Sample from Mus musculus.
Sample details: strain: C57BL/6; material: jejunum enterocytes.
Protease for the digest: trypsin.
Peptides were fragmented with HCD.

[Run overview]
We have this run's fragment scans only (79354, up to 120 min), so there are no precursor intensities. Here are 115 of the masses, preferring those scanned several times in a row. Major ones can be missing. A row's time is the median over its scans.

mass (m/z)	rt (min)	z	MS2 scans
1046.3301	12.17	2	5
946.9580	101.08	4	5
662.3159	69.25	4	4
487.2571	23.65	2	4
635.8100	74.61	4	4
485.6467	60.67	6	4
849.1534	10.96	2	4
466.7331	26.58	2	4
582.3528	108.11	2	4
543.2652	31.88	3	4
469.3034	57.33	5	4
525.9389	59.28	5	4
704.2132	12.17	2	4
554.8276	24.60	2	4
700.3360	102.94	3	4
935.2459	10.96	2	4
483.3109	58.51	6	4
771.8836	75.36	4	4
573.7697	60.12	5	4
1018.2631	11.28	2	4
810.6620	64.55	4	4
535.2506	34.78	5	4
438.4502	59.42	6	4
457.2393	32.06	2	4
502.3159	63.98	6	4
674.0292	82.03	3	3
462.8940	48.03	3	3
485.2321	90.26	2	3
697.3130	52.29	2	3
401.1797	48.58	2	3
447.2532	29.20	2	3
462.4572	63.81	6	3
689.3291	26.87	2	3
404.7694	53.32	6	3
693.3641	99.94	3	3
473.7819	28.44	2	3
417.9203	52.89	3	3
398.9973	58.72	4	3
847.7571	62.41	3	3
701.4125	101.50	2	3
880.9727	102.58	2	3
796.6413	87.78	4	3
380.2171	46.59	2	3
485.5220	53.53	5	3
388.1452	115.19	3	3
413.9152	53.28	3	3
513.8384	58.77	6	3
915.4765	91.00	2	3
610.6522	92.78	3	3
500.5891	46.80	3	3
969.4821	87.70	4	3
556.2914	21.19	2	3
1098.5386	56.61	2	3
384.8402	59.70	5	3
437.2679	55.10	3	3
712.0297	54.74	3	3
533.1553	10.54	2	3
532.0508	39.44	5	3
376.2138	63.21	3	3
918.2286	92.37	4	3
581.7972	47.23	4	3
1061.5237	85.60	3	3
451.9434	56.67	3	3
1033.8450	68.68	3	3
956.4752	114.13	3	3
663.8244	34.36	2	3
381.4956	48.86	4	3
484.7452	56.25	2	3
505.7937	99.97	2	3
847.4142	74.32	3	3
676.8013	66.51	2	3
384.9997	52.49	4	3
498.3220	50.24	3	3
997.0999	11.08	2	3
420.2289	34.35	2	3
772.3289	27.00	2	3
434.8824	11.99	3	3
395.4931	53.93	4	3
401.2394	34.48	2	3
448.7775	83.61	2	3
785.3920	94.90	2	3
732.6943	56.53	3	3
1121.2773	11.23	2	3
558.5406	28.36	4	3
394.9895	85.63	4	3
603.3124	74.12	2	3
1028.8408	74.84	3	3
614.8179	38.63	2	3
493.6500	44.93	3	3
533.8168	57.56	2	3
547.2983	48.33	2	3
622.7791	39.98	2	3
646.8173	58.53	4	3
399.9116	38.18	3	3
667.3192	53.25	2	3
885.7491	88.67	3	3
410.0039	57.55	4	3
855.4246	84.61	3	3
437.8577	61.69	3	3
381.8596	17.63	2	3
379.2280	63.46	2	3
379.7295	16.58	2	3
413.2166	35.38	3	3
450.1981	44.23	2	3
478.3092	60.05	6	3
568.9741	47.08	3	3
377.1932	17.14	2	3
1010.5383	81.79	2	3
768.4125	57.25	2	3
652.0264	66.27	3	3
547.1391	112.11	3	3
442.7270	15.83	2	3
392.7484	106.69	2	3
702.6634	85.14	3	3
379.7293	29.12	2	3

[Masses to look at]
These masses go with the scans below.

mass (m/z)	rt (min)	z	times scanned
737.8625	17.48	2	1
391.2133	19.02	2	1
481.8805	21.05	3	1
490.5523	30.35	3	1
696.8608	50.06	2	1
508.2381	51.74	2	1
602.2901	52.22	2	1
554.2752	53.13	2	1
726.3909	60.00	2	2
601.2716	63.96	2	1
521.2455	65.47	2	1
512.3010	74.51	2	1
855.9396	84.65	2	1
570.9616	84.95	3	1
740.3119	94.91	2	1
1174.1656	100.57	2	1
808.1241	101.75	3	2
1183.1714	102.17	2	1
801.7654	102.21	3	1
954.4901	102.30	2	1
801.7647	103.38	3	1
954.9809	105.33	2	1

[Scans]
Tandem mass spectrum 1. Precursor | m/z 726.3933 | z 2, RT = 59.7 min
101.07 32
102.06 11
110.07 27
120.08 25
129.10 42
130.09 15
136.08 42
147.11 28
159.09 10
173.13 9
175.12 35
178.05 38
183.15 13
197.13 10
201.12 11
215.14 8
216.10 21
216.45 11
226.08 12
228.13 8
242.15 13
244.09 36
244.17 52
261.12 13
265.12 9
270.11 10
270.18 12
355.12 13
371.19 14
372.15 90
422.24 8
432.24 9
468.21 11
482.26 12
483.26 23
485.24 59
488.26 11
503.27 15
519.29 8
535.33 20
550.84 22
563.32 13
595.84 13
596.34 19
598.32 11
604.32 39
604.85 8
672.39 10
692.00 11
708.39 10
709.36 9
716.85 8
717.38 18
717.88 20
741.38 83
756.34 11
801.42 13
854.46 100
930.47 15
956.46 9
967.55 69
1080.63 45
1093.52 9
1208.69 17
Candidate peptides:
1. NEQLILHTAWAR: very strong
Assigned peaks:
101.07  immonium Q
102.06  immonium E
110.07  immonium H
159.09  immonium W
175.12  y1
216.10  a2
226.08  b2-H2O
242.15  int QL
244.09  b2
355.12  b3-NH3
371.19  y6++
372.15  b3
432.24  y3
468.21  b4-NH3
485.24  b4
503.27  y4
595.84  y10-H2O++
596.34  y10-NH3++
598.32  b5
604.32  y5
604.85  y10++
717.88  precursor-NH3++
741.38  y6
854.46  y7
967.55  y8
1080.63  y9
1208.69  y10

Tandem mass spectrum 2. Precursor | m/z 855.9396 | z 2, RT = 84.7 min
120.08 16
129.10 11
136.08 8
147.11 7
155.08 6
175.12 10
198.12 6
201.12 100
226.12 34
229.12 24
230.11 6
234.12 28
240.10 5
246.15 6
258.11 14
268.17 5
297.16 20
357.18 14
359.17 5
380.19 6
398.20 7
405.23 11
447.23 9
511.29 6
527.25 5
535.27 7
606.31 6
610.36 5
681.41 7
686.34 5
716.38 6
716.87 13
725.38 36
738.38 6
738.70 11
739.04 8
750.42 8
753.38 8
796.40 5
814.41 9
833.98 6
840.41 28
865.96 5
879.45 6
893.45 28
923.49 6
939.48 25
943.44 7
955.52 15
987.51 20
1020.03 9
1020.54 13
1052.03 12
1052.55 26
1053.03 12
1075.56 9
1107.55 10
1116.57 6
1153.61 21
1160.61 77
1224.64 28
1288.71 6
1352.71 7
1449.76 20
Candidate peptides:
1. NFPQATLVSFATTGEK: very strong
Assigned peaks:
120.08  immonium F
129.10  y1-H2O
147.11  y1
234.12  a2
297.16  int PQA
359.17  b3
398.20  int PQAT
511.29  int PQATL
535.27  y5
606.31  y6
716.38  y14-H2O++
716.87  y14-NH3++
725.38  y14++
753.38  y7
840.41  y8
939.48  y9
1052.55  y10
1153.61  y11
1224.64  y12
1352.71  y13
1449.76  y14

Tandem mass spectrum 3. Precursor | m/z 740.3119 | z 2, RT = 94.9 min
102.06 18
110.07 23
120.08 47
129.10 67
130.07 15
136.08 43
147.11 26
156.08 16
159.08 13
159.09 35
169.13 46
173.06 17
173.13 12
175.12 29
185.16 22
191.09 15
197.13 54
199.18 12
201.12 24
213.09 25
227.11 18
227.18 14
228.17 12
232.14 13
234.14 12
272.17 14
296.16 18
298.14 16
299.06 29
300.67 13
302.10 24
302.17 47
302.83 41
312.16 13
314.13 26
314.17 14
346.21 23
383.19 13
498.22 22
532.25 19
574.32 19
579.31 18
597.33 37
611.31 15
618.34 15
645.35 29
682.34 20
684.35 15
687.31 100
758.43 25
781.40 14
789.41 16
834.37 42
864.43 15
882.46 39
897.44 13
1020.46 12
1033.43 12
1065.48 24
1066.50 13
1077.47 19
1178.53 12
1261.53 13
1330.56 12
Candidate peptides:
1. DGETGWFPESFAH: very strong
Assigned peaks:
102.06  immonium E
110.07  immonium H
120.08  immonium F
156.08  y1
159.09  immonium W
173.06  b2
227.11  y2
302.10  b3
314.13  int PES
687.31  y6
834.37  y7
1020.46  y8
1077.47  y9
1178.53  y10

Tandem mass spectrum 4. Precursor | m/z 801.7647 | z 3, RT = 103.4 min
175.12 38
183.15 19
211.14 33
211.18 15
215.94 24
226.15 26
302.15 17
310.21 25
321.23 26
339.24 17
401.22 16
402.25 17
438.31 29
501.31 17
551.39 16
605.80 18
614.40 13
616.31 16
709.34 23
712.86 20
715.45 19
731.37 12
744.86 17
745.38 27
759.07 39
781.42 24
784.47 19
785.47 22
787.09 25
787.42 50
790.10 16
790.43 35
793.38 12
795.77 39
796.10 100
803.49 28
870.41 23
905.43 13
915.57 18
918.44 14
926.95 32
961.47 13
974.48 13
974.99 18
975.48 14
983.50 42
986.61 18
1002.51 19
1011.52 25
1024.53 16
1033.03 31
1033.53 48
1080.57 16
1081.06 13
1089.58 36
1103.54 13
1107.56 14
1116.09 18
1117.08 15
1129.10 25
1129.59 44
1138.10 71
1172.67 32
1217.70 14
Candidate peptides:
1. KPLVIIAEDVDGEALSTLVLNR with a calcium ion in place of two protons (+37.947 Da) (unlocalised): strong
Assigned peaks:
175.12  y1
211.14  b4-NH3++
226.15  b2
310.21  int PLV
321.23  b3-H2O
339.24  b3
402.25  y3
438.31  b4
501.31  y4
551.39  b5
614.40  y5
616.31  b11++
709.34  b13++
715.45  y6
744.86  b14++
759.07  y21+++
784.47  y7-H2O
785.47  y7-NH3
795.77  precursor-H2O+++
796.10  precursor-NH3+++
870.41  y16++
915.57  y8
918.44  y17-NH3++
926.95  y17++
974.48  y18-H2O++
974.99  y18-NH3++
983.50  y18++
986.61  y9
1024.53  y19-NH3++
1033.03  y19++
1033.53  y19++ iso1
1080.57  y20-H2O++
1081.06  y20-NH3++
1089.58  y20++
1129.10  y21-H2O++
1129.59  y21-NH3++
1138.10  y21++
1172.67  y11

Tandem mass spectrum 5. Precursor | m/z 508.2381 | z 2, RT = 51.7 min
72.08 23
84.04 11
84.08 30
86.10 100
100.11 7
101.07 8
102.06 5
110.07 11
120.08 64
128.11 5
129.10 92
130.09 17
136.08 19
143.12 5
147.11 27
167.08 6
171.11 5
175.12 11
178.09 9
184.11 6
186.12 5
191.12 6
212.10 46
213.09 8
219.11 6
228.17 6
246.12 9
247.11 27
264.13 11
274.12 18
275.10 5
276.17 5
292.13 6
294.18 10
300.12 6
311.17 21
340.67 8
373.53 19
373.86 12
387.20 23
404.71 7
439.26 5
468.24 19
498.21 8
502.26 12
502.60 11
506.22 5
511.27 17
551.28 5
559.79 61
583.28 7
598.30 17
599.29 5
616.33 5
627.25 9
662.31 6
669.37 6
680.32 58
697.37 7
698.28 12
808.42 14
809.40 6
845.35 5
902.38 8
Candidate peptides:
1. LGFAEYC[+57.0215]R: very strong
Assigned peaks:
84.04  immonium E-H2O
86.10  immonium L/I
102.06  immonium E
120.08  immonium F
136.08  immonium Y
143.12  a2
171.11  b2
175.12  y1
498.21  y3
627.25  y4
698.28  y5
845.35  y6
902.38  y7
Likely also present: QYLPNVKPDSSFK/3 at m/z 508.27, with y1 147.11, b2 292.13, y2 294.18, y4 468.24, b4 502.26, y6 680.32, y7 808.42

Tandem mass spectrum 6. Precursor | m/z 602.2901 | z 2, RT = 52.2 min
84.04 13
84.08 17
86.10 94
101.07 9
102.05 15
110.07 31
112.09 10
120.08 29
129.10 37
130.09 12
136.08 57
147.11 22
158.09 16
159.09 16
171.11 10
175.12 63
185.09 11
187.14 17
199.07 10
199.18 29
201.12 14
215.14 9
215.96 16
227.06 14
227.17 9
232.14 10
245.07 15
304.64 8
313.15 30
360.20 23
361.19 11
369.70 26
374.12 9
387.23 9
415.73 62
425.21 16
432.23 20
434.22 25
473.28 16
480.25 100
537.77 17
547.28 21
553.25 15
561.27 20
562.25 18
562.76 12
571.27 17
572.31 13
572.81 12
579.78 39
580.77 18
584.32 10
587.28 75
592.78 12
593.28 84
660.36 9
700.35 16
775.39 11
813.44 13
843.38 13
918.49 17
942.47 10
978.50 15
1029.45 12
Candidate peptides:
1. [+42.0106]-SDELREAWR: strong
Assigned peaks:
84.04  immonium E-H2O
86.10  immonium L/I
102.05  a1
112.09  immonium R-NH3
158.09  y1-NH3
159.09  immonium W
175.12  y1
227.06  b2-H2O
245.07  b2
313.15  b5-H2O++
361.19  y2
374.12  b3
415.73  y6++
432.23  y3
480.25  y7++
537.77  y8++
561.27  y4
593.28  precursor-H2O++
700.35  y5-NH3
813.44  y6-NH3
843.38  b7
942.47  y7-NH3
1029.45  b8

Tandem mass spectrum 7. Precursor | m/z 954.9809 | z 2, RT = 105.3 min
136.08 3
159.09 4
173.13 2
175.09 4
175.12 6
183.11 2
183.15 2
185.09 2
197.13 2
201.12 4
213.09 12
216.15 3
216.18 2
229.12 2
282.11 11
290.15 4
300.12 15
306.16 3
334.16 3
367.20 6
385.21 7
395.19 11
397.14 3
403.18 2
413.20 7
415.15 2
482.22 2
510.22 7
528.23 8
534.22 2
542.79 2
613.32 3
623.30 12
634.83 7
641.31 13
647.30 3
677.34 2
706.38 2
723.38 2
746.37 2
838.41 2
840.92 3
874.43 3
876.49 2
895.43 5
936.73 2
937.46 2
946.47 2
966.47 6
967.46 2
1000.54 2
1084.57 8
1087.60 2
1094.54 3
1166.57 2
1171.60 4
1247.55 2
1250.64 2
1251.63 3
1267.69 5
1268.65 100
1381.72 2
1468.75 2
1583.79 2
Candidate peptides:
1. LDPDSIPSPIQVIEN[+0.9840]DR: strong
Assigned peaks:
175.12  y1
185.09  int PS
201.12  a2
213.09  int DP
229.12  b2
282.11  int PDS-H2O
290.15  y2
300.12  int PDS
385.21  int SIPS
413.20  int PDSI
415.15  int DPDS
510.22  b5-H2O
528.23  b5
534.22  y4
542.79  y9++
613.32  a6
623.30  b6-H2O
634.83  y11++
641.31  b6
647.30  y5
746.37  y6
840.92  y15++
874.43  y7
946.47  precursor-NH3++
1084.57  y9
1171.60  y10
1250.64  y11-H2O
1251.63  y11-NH3
1268.65  y11
1381.72  y12
1468.75  y13
1583.79  y14

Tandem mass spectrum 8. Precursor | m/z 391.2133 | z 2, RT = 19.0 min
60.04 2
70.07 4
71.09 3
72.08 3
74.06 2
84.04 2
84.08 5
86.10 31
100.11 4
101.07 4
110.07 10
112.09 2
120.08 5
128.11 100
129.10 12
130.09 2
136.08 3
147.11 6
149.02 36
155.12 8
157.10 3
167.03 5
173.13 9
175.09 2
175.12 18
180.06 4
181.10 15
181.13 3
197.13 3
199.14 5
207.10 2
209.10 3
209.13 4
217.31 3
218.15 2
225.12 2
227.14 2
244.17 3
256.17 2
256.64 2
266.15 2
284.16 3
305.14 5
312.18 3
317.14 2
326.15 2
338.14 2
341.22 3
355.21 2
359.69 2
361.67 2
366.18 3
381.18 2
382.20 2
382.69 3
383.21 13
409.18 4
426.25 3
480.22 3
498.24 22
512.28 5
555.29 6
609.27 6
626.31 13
Candidate peptides:
1. [+42.0106]-LAEAHAK: moderate
Assigned peaks:
84.04  immonium E-H2O
84.08  immonium K-NH3
86.10  immonium L/I
110.07  immonium H
128.11  a1
129.10  y1-H2O
130.09  y1-NH3
147.11  y1
199.14  a2
209.13  b2-H2O
218.15  y2
227.14  b2
338.14  int EAH
355.21  y3
409.18  int AEAH
426.25  y4
555.29  y5

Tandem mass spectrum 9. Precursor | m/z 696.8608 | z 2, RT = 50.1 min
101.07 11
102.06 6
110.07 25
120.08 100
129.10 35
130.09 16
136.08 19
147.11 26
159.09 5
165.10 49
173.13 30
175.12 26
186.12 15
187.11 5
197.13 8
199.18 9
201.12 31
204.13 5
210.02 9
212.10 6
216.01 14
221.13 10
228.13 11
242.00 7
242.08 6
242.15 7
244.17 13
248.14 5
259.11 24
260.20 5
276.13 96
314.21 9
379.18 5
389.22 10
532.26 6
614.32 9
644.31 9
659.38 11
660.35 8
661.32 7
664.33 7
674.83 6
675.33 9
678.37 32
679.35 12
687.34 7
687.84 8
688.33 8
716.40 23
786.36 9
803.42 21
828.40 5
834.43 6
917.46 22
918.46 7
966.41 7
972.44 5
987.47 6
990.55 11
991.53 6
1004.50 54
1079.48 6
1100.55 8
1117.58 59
Candidate peptides:
1. FQLSNSGPNSTLK: very strong
Assigned peaks:
101.07  immonium Q
120.08  immonium F
129.10  y1-H2O
130.09  y1-NH3
147.11  y1
173.13  int LS-CO
201.12  int LS
212.10  int PN
242.15  int QL
248.14  a2
259.11  b2-NH3
260.20  y2
276.13  b2
389.22  b3
614.32  y12-H2O++
659.38  y6
716.40  y7
803.42  y8
917.46  y9
987.47  y10-NH3
1004.50  y10
1100.55  y11-NH3
1117.58  y11

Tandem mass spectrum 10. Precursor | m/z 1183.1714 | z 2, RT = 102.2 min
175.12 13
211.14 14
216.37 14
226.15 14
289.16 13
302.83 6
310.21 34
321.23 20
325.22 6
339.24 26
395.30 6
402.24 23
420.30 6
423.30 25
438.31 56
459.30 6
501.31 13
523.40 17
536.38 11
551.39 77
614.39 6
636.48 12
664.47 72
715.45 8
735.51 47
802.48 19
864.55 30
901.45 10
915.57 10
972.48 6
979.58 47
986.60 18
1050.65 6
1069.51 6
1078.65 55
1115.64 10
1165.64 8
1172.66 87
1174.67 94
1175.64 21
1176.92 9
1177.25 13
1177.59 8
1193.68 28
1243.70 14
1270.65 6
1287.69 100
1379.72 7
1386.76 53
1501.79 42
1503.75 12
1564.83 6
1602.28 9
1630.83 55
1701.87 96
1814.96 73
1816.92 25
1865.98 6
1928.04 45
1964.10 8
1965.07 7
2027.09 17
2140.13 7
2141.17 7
Against scan 4, the neutral mass is about 37.94 Da lighter. The peaks in common include scan 4's b5, y1, y3, y4, y5, y6, y9 and y11.
Candidate peptides:
1. KPLVIIAEDVDGEALSTLVLNR: very strong
Assigned peaks:
175.12  y1
211.14  int PL
226.15  b2
289.16  y2
310.21  int PLV
321.23  b3-H2O
339.24  b3
402.24  y3
420.30  b4-H2O
423.30  int PLVI
438.31  b4
501.31  y4
523.40  a5
536.38  int PLVII
551.39  b5
614.39  y5
636.48  a6
664.47  b6
715.45  y6
735.51  b7
802.48  y7
864.55  b8
979.58  b9
986.60  y9
1050.65  a10
1078.65  b10
1115.64  y10
1172.66  y11
1174.67  precursor-NH3++
1193.68  b11
1287.69  y12
1386.76  y13
1501.79  y14
1630.83  y15
1701.87  y16
1814.96  y17
1928.04  y18
1964.10  b19
2027.09  y19

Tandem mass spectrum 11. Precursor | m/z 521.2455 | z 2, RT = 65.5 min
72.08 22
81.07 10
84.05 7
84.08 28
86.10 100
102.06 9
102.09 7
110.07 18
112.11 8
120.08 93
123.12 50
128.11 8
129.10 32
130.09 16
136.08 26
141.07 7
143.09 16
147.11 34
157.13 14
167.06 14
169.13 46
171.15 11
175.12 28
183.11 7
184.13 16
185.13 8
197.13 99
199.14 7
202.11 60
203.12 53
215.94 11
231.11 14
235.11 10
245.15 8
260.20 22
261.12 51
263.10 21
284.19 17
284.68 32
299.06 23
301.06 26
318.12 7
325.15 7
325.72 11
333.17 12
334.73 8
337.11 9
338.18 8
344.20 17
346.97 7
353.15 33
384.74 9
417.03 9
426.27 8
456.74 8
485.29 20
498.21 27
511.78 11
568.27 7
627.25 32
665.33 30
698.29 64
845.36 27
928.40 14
Compared with scan 5, this peptide measures about 26.01 Da heavier. Recurring here: that scan's y1, y3, y4, y5 and y6. Moved by the same mass: scan 5's b2 to 197.13.
Candidate peptides:
1. [+26.0157]-LGFAEYC[+57.0215]R: weak
Assigned peaks:
84.05  immonium E-H2O
86.10  immonium L/I
102.06  immonium E
112.11  a1
120.08  immonium F
136.08  immonium Y
169.13  a2
175.12  y1
197.13  b2
318.12  y2-NH3
344.20  b3
498.21  y3
627.25  y4
698.29  y5
845.36  y6

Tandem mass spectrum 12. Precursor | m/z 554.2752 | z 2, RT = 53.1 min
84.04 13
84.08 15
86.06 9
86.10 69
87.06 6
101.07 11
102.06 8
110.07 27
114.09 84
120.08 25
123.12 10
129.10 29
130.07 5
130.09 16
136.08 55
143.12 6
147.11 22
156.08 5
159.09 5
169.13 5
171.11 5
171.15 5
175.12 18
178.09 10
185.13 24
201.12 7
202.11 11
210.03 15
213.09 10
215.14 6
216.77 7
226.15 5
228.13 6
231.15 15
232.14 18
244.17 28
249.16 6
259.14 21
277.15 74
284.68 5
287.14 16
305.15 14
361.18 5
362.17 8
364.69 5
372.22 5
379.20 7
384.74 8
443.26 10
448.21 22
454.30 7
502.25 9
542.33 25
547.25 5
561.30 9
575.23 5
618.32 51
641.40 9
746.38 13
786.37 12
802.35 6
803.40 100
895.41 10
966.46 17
Candidate peptides:
1. [+42.0106]-VYGQGLSEGR: strong
Assigned peaks:
84.04  immonium E-H2O
86.10  immonium L/I
101.07  immonium Q
102.06  immonium E
114.09  a1
136.08  immonium Y
143.12  int GL-CO
171.11  int GL
175.12  y1
201.12  int LS
232.14  y2
277.15  a2
287.14  b2-H2O
305.15  b2
361.18  y3
362.17  b3
364.69  y7-H2O++
448.21  y4
547.25  b5
561.30  y5
618.32  y6
746.38  y7
786.37  y8-NH3
803.40  y8
966.46  y9

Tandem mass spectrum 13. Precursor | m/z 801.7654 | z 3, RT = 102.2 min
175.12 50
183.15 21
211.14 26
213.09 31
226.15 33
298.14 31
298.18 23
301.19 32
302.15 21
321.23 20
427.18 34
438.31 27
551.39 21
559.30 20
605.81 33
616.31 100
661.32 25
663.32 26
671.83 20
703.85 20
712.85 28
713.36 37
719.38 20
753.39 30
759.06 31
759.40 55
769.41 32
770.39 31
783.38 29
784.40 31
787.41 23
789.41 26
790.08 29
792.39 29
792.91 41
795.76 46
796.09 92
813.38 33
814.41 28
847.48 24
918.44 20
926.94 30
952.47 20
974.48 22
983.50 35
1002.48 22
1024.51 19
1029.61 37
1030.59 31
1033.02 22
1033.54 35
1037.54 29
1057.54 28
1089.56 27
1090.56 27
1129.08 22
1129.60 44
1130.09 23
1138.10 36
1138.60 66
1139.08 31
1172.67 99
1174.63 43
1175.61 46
Candidate peptides: no peptide assigned

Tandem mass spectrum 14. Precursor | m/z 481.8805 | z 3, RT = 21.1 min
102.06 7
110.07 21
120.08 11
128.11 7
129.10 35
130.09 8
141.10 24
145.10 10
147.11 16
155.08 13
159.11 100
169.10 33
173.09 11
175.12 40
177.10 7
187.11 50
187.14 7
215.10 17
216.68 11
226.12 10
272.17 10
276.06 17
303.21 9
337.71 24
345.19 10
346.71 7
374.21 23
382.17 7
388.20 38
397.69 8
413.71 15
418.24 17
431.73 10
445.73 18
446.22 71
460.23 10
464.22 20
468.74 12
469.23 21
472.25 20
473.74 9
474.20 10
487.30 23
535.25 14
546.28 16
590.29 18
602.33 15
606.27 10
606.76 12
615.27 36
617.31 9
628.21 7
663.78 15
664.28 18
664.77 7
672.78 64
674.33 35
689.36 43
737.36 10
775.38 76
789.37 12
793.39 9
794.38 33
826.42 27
Candidate peptides:
1. VDC[+57.0215]DQHSDIAQR: very strong
Assigned peaks:
110.07  immonium H
175.12  y1
187.11  a2
215.10  b2
374.21  y3
413.71  y7++
468.74  y8-H2O++
469.23  y8-NH3++
487.30  y4
535.25  y9++
602.33  y5
606.27  y10-H2O++
606.76  y10-NH3++
615.27  y10++
663.78  y11-H2O++
664.28  y11-NH3++
672.78  y11++
689.36  y6
826.42  y7

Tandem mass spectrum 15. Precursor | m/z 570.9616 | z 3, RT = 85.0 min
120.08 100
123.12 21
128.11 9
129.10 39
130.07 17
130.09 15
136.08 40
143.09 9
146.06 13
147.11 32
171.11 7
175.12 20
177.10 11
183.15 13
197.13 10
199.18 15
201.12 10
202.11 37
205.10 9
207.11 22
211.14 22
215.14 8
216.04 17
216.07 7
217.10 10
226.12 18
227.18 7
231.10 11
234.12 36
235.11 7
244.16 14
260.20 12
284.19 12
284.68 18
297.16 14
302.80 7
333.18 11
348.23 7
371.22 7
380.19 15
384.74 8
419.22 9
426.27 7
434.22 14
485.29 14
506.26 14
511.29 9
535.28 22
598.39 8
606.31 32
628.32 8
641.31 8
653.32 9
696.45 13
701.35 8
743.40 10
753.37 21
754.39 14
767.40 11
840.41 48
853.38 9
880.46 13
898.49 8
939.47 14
The same neutral mass as scan 2, in a different charge state and at about the same time. Shared peaks include scan 2's y1, y5, y6, y7, y8 and y9.
Candidate peptides:
1. NFPQATLVSFATTGEK: very strong
Assigned peaks:
120.08  immonium F
129.10  y1-H2O
130.09  y1-NH3
147.11  y1
234.12  a2
297.16  int PQA
333.18  y3
434.22  y4
511.29  int PQATL
535.28  y5
606.31  y6
641.31  b6-H2O
753.37  y7
754.39  b7-H2O
840.41  y8
939.47  y9

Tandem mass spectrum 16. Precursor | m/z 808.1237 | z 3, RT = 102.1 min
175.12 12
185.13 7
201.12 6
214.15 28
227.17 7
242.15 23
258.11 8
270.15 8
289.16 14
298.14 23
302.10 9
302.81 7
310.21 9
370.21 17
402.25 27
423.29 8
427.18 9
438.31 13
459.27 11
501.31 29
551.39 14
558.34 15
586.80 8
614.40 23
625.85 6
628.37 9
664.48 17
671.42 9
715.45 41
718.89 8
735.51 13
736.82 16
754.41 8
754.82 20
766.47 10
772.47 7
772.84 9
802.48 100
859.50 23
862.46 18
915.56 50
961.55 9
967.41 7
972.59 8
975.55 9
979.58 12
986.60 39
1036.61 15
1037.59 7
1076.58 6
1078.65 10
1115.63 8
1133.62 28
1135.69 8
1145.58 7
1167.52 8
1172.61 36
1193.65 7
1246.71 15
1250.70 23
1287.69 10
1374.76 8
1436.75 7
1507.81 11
Candidate peptides:
1. KPLVIIAED[+57.0215]VDGEALSTLVLNR: very weak
2. KPLVIIAE[+57.0215]DVDGEALSTLVLNR: very weak
3. KPLVIIAEDVD[+57.0215]GEALSTLVLNR: very weak
4. KPLVIIAEDVDGE[+57.0215]ALSTLVLNR: very weak
Assigned peaks, taking the likeliest candidate:
175.12  y1
185.13  int IA
201.12  int LS
227.17  int II
258.11  int GEA
289.16  y2
302.10  int ED[+57.0215]
310.21  int PLV
402.25  y3
423.29  int PLVI
438.31  b4
501.31  y4
551.39  b5
614.40  y5
625.85  b11++
664.48  b6
715.45  y6
718.89  b13++
735.51  b7
754.41  b14++
802.48  y7
915.56  y8
986.60  y9
1036.61  b9
1115.63  y10
1135.69  b10
1250.70  b11
1287.69  y12
1436.75  b13
1507.81  b14

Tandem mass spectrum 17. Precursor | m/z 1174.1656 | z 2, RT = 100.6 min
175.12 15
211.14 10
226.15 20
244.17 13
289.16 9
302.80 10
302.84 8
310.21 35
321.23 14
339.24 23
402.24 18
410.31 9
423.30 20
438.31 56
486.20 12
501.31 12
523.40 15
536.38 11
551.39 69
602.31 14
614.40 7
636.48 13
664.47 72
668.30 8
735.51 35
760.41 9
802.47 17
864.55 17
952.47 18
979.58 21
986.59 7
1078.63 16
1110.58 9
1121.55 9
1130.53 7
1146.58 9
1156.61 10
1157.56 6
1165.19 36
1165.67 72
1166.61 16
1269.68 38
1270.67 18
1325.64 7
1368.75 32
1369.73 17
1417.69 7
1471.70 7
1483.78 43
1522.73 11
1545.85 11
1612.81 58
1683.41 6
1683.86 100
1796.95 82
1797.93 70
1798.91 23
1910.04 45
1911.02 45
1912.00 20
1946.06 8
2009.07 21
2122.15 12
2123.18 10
Compared with scan 10, this peptide measures about 18.01 Da lighter. The peaks in common include that scan's b10, y1, y2, y3, y4, y5, y7 and y9. Shifted by that mass: that scan's b19 to 1946.06, y12 to 1269.68, y13 to 1368.75, y14 to 1483.78, y15 to 1612.81.
Candidate peptides:
1. KPLVIIAEDVD[-18.0106]GEALSTLVLNR: moderate
2. KPLVIIAEDVDGE[-18.0106]ALSTLVLNR: very weak
Assigned peaks, taking the likeliest candidate:
175.12  y1
211.14  int PL
226.15  b2
289.16  y2
310.21  int PLV
321.23  b3-H2O
339.24  b3
402.24  y3
410.31  a4
423.30  int PLVI
438.31  b4
501.31  y4
523.40  a5
536.38  int PLVII
551.39  b5
614.40  y5
636.48  a6
664.47  b6
735.51  b7
802.47  y7
864.55  b8
979.58  b9
986.59  y9
1078.63  b10
1165.67  precursor-NH3++
1269.68  y12
1368.75  y13
1483.78  y14
1545.85  b15
1612.81  y15
1683.86  y16
1796.95  y17
1910.04  y18
1946.06  b19
2009.07  y19
2122.15  y20

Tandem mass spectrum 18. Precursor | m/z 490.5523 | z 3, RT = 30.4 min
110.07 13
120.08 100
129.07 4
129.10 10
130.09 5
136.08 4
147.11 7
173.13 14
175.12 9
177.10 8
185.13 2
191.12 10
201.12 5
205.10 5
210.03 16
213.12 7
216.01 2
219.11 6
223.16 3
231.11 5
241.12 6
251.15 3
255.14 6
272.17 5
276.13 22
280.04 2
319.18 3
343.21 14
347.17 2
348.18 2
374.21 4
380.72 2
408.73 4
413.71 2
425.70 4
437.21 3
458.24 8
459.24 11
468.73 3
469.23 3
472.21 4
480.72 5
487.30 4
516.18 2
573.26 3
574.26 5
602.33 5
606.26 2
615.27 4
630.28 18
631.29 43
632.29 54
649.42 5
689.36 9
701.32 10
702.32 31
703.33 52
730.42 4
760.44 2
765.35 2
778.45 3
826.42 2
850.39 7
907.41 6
Candidate peptides:
1. [+26.0157]-VDC[+57.0215]DQHSDIAQR: very weak
Assigned peaks:
110.07  immonium H
175.12  y1
213.12  a2
241.12  b2
374.21  y3
413.71  y7++
468.73  y8-H2O++
469.23  y8-NH3++
487.30  y4
516.18  b4
602.33  y5
606.26  y10-H2O++
615.27  y10++
689.36  y6
826.42  y7

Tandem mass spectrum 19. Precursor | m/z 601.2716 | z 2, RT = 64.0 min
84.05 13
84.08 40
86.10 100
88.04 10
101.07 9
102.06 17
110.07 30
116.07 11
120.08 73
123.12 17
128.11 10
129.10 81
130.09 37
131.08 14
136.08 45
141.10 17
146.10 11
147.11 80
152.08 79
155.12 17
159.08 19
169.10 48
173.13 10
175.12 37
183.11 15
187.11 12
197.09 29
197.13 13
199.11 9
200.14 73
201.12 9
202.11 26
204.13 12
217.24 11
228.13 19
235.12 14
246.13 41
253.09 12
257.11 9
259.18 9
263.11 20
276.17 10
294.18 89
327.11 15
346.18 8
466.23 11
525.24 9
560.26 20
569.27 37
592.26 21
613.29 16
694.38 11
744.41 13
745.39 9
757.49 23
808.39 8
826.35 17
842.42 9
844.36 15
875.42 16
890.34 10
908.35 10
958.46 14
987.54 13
Candidate peptides:
1. [+42.0106]-HM[+15.9949]YVFGDFK: strong
Assigned peaks:
84.08  immonium K-NH3
88.04  immonium D
110.07  immonium H
120.08  immonium F
129.10  y1-H2O
130.09  y1-NH3
136.08  immonium Y
147.11  y1
152.08  a1
263.11  b2-CH4SO
276.17  y2-H2O
294.18  y2
327.11  b2
466.23  y4
525.24  b4-CH4SO
569.27  precursor-CH4SO++
592.26  precursor-H2O++
613.29  y5
844.36  b7-CH4SO
875.42  y7
890.34  b7-H2O
908.35  b7
958.46  y8-CH4SO

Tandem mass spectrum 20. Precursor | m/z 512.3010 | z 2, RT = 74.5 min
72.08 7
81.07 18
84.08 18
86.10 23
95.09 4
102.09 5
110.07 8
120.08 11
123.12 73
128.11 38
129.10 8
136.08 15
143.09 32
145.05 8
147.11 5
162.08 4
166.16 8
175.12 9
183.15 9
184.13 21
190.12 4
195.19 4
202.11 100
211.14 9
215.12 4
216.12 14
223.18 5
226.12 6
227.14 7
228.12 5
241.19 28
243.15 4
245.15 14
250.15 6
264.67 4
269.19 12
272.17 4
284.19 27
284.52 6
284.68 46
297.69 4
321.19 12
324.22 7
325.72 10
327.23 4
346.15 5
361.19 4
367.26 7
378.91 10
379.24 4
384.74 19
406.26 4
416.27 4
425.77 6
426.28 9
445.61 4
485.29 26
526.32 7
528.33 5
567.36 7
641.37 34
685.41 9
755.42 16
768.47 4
Candidate peptides:
1. [+42.0106]-LLNPQGAIR: weak
Assigned peaks:
86.10  immonium L/I
128.11  a1
175.12  y1
241.19  a2
269.19  b2
321.19  y6++
641.37  y6
755.42  y7

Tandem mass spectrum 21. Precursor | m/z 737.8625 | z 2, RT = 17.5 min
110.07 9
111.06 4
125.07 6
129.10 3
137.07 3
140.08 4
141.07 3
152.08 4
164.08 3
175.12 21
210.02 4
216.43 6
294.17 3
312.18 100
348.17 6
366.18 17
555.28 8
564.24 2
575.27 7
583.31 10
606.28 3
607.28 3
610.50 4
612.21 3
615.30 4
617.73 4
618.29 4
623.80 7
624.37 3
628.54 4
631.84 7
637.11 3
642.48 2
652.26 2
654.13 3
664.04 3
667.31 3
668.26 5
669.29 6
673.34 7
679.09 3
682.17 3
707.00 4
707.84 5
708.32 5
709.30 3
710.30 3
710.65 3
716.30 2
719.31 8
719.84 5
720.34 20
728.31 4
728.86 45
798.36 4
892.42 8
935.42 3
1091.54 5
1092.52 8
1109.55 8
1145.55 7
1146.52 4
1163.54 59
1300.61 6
Candidate peptides:
1. EVHPGSVADRDHR: very strong
Assigned peaks:
110.07  immonium H
175.12  y1
294.17  y2-H2O
312.18  y2
348.17  b3-H2O
366.18  b3
555.28  y10++
583.31  y4
607.28  b6
615.30  y11-NH3++
623.80  y11++
673.34  y12++
728.86  precursor-H2O++
892.42  b9
1091.54  y10-H2O
1092.52  y10-NH3
1109.55  y10
1146.52  b11-NH3
1163.54  b11
1300.61  b12

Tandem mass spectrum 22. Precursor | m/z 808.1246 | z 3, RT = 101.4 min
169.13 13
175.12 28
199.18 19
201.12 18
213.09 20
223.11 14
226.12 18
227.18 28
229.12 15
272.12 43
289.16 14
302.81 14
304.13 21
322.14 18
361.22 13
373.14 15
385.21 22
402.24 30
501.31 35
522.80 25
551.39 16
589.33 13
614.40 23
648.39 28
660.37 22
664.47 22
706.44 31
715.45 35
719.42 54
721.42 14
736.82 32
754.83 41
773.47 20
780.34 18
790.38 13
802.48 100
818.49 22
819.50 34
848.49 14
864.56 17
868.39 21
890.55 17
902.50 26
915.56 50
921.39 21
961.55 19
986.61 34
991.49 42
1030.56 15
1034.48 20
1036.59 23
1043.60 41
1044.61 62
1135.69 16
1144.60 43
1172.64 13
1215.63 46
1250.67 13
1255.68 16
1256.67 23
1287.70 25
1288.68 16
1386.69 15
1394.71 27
Relative to scan 10, this peptide measures about 57.02 Da heavier. Shared peaks include scan 10's y3, y4, y5, y6, y7, y9, y11 and y12. Moved by the same mass: scan 10's b9 to 1036.59, b10 to 1135.69.
Candidate peptides:
1. KPLVIIAED[+57.0215]VDGEALSTLVLNR: moderate
2. KPLVIIAE[+57.0215]DVDGEALSTLVLNR: very weak
Assigned peaks, taking the likeliest candidate:
175.12  y1
272.12  int VDG
289.16  y2
373.14  int AED[+57.0215]
402.24  y3
501.31  y4
551.39  b5
614.40  y5
664.47  b6
715.45  y6
802.48  y7
864.56  b8
915.56  y8
986.61  y9
1036.59  b9
1135.69  b10
1172.64  y11
1287.70  y12

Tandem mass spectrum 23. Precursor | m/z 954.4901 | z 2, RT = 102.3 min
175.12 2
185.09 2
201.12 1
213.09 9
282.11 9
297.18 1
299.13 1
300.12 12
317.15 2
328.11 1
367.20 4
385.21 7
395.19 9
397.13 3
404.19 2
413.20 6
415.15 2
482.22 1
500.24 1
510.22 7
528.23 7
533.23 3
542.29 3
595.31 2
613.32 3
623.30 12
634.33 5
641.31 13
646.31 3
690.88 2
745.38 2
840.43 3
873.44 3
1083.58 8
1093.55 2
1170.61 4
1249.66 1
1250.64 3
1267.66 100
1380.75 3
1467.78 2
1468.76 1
Against scan 7, the neutral mass is about 0.98 Da lighter. Recurring here: that scan's b5, b6 and y1. Moved by the same mass: that scan's y4 to 533.23, y5 to 646.31, y6 to 745.38, y7 to 873.44, y9 to 1083.58.
Candidate peptides:
1. LDPDSIPSPIQVIENDR: very strong
Assigned peaks:
175.12  y1
185.09  int PS
201.12  a2
213.09  int DP
282.11  int PDS-H2O
300.12  int PDS
328.11  int DPD
385.21  int SIPS
404.19  y3
413.20  int PDSI
415.15  int DPDS
500.24  a5
510.22  b5-H2O
528.23  b5
533.23  y4
542.29  y9++
613.32  a6
623.30  b6-H2O
634.33  y11++
641.31  b6
646.31  y5
690.88  y12++
745.38  y6
840.43  y15++
873.44  y7
1083.58  y9
1170.61  y10
1249.66  y11-H2O
1250.64  y11-NH3
1267.66  y11
1380.75  y12
1467.78  y13

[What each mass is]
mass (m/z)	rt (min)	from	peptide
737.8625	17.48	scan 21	EVHPGSVADRDHR
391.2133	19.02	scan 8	[+42.0106]-LAEAHAK (uncertain)
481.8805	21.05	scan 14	VDC[+57.0215]DQHSDIAQR
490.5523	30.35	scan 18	[+26.0157]-VDC[+57.0215]DQHSDIAQR (only a guess)
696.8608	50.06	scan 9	FQLSNSGPNSTLK
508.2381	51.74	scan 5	LGFAEYC[+57.0215]R
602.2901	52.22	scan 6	[+42.0106]-SDELREAWR
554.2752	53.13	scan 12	[+42.0106]-VYGQGLSEGR
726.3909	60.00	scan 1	NEQLILHTAWAR
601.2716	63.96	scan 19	[+42.0106]-HM[+15.9949]YVFGDFK
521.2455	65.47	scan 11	[+26.0157]-LGFAEYC[+57.0215]R (uncertain)
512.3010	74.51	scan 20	[+42.0106]-LLNPQGAIR (only a guess)
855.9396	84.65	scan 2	NFPQATLVSFATTGEK
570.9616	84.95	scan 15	NFPQATLVSFATTGEK
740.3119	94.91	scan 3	DGETGWFPESFAH
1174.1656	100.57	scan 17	KPLVIIAEDVD[-18.0106]GEALSTLVLNR (site uncertain)
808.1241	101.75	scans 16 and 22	KPLVIIAED[+57.0215]VDGEALSTLVLNR (uncertain)
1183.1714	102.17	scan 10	KPLVIIAEDVDGEALSTLVLNR
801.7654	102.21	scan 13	not assigned
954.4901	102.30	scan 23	LDPDSIPSPIQVIENDR
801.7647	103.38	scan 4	KPLVIIAEDVDGEALSTLVLNR and a calcium ion in place of two protons (+37.947 Da), position not fixed by the fragments
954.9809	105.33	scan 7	LDPDSIPSPIQVIEN[+0.9840]DR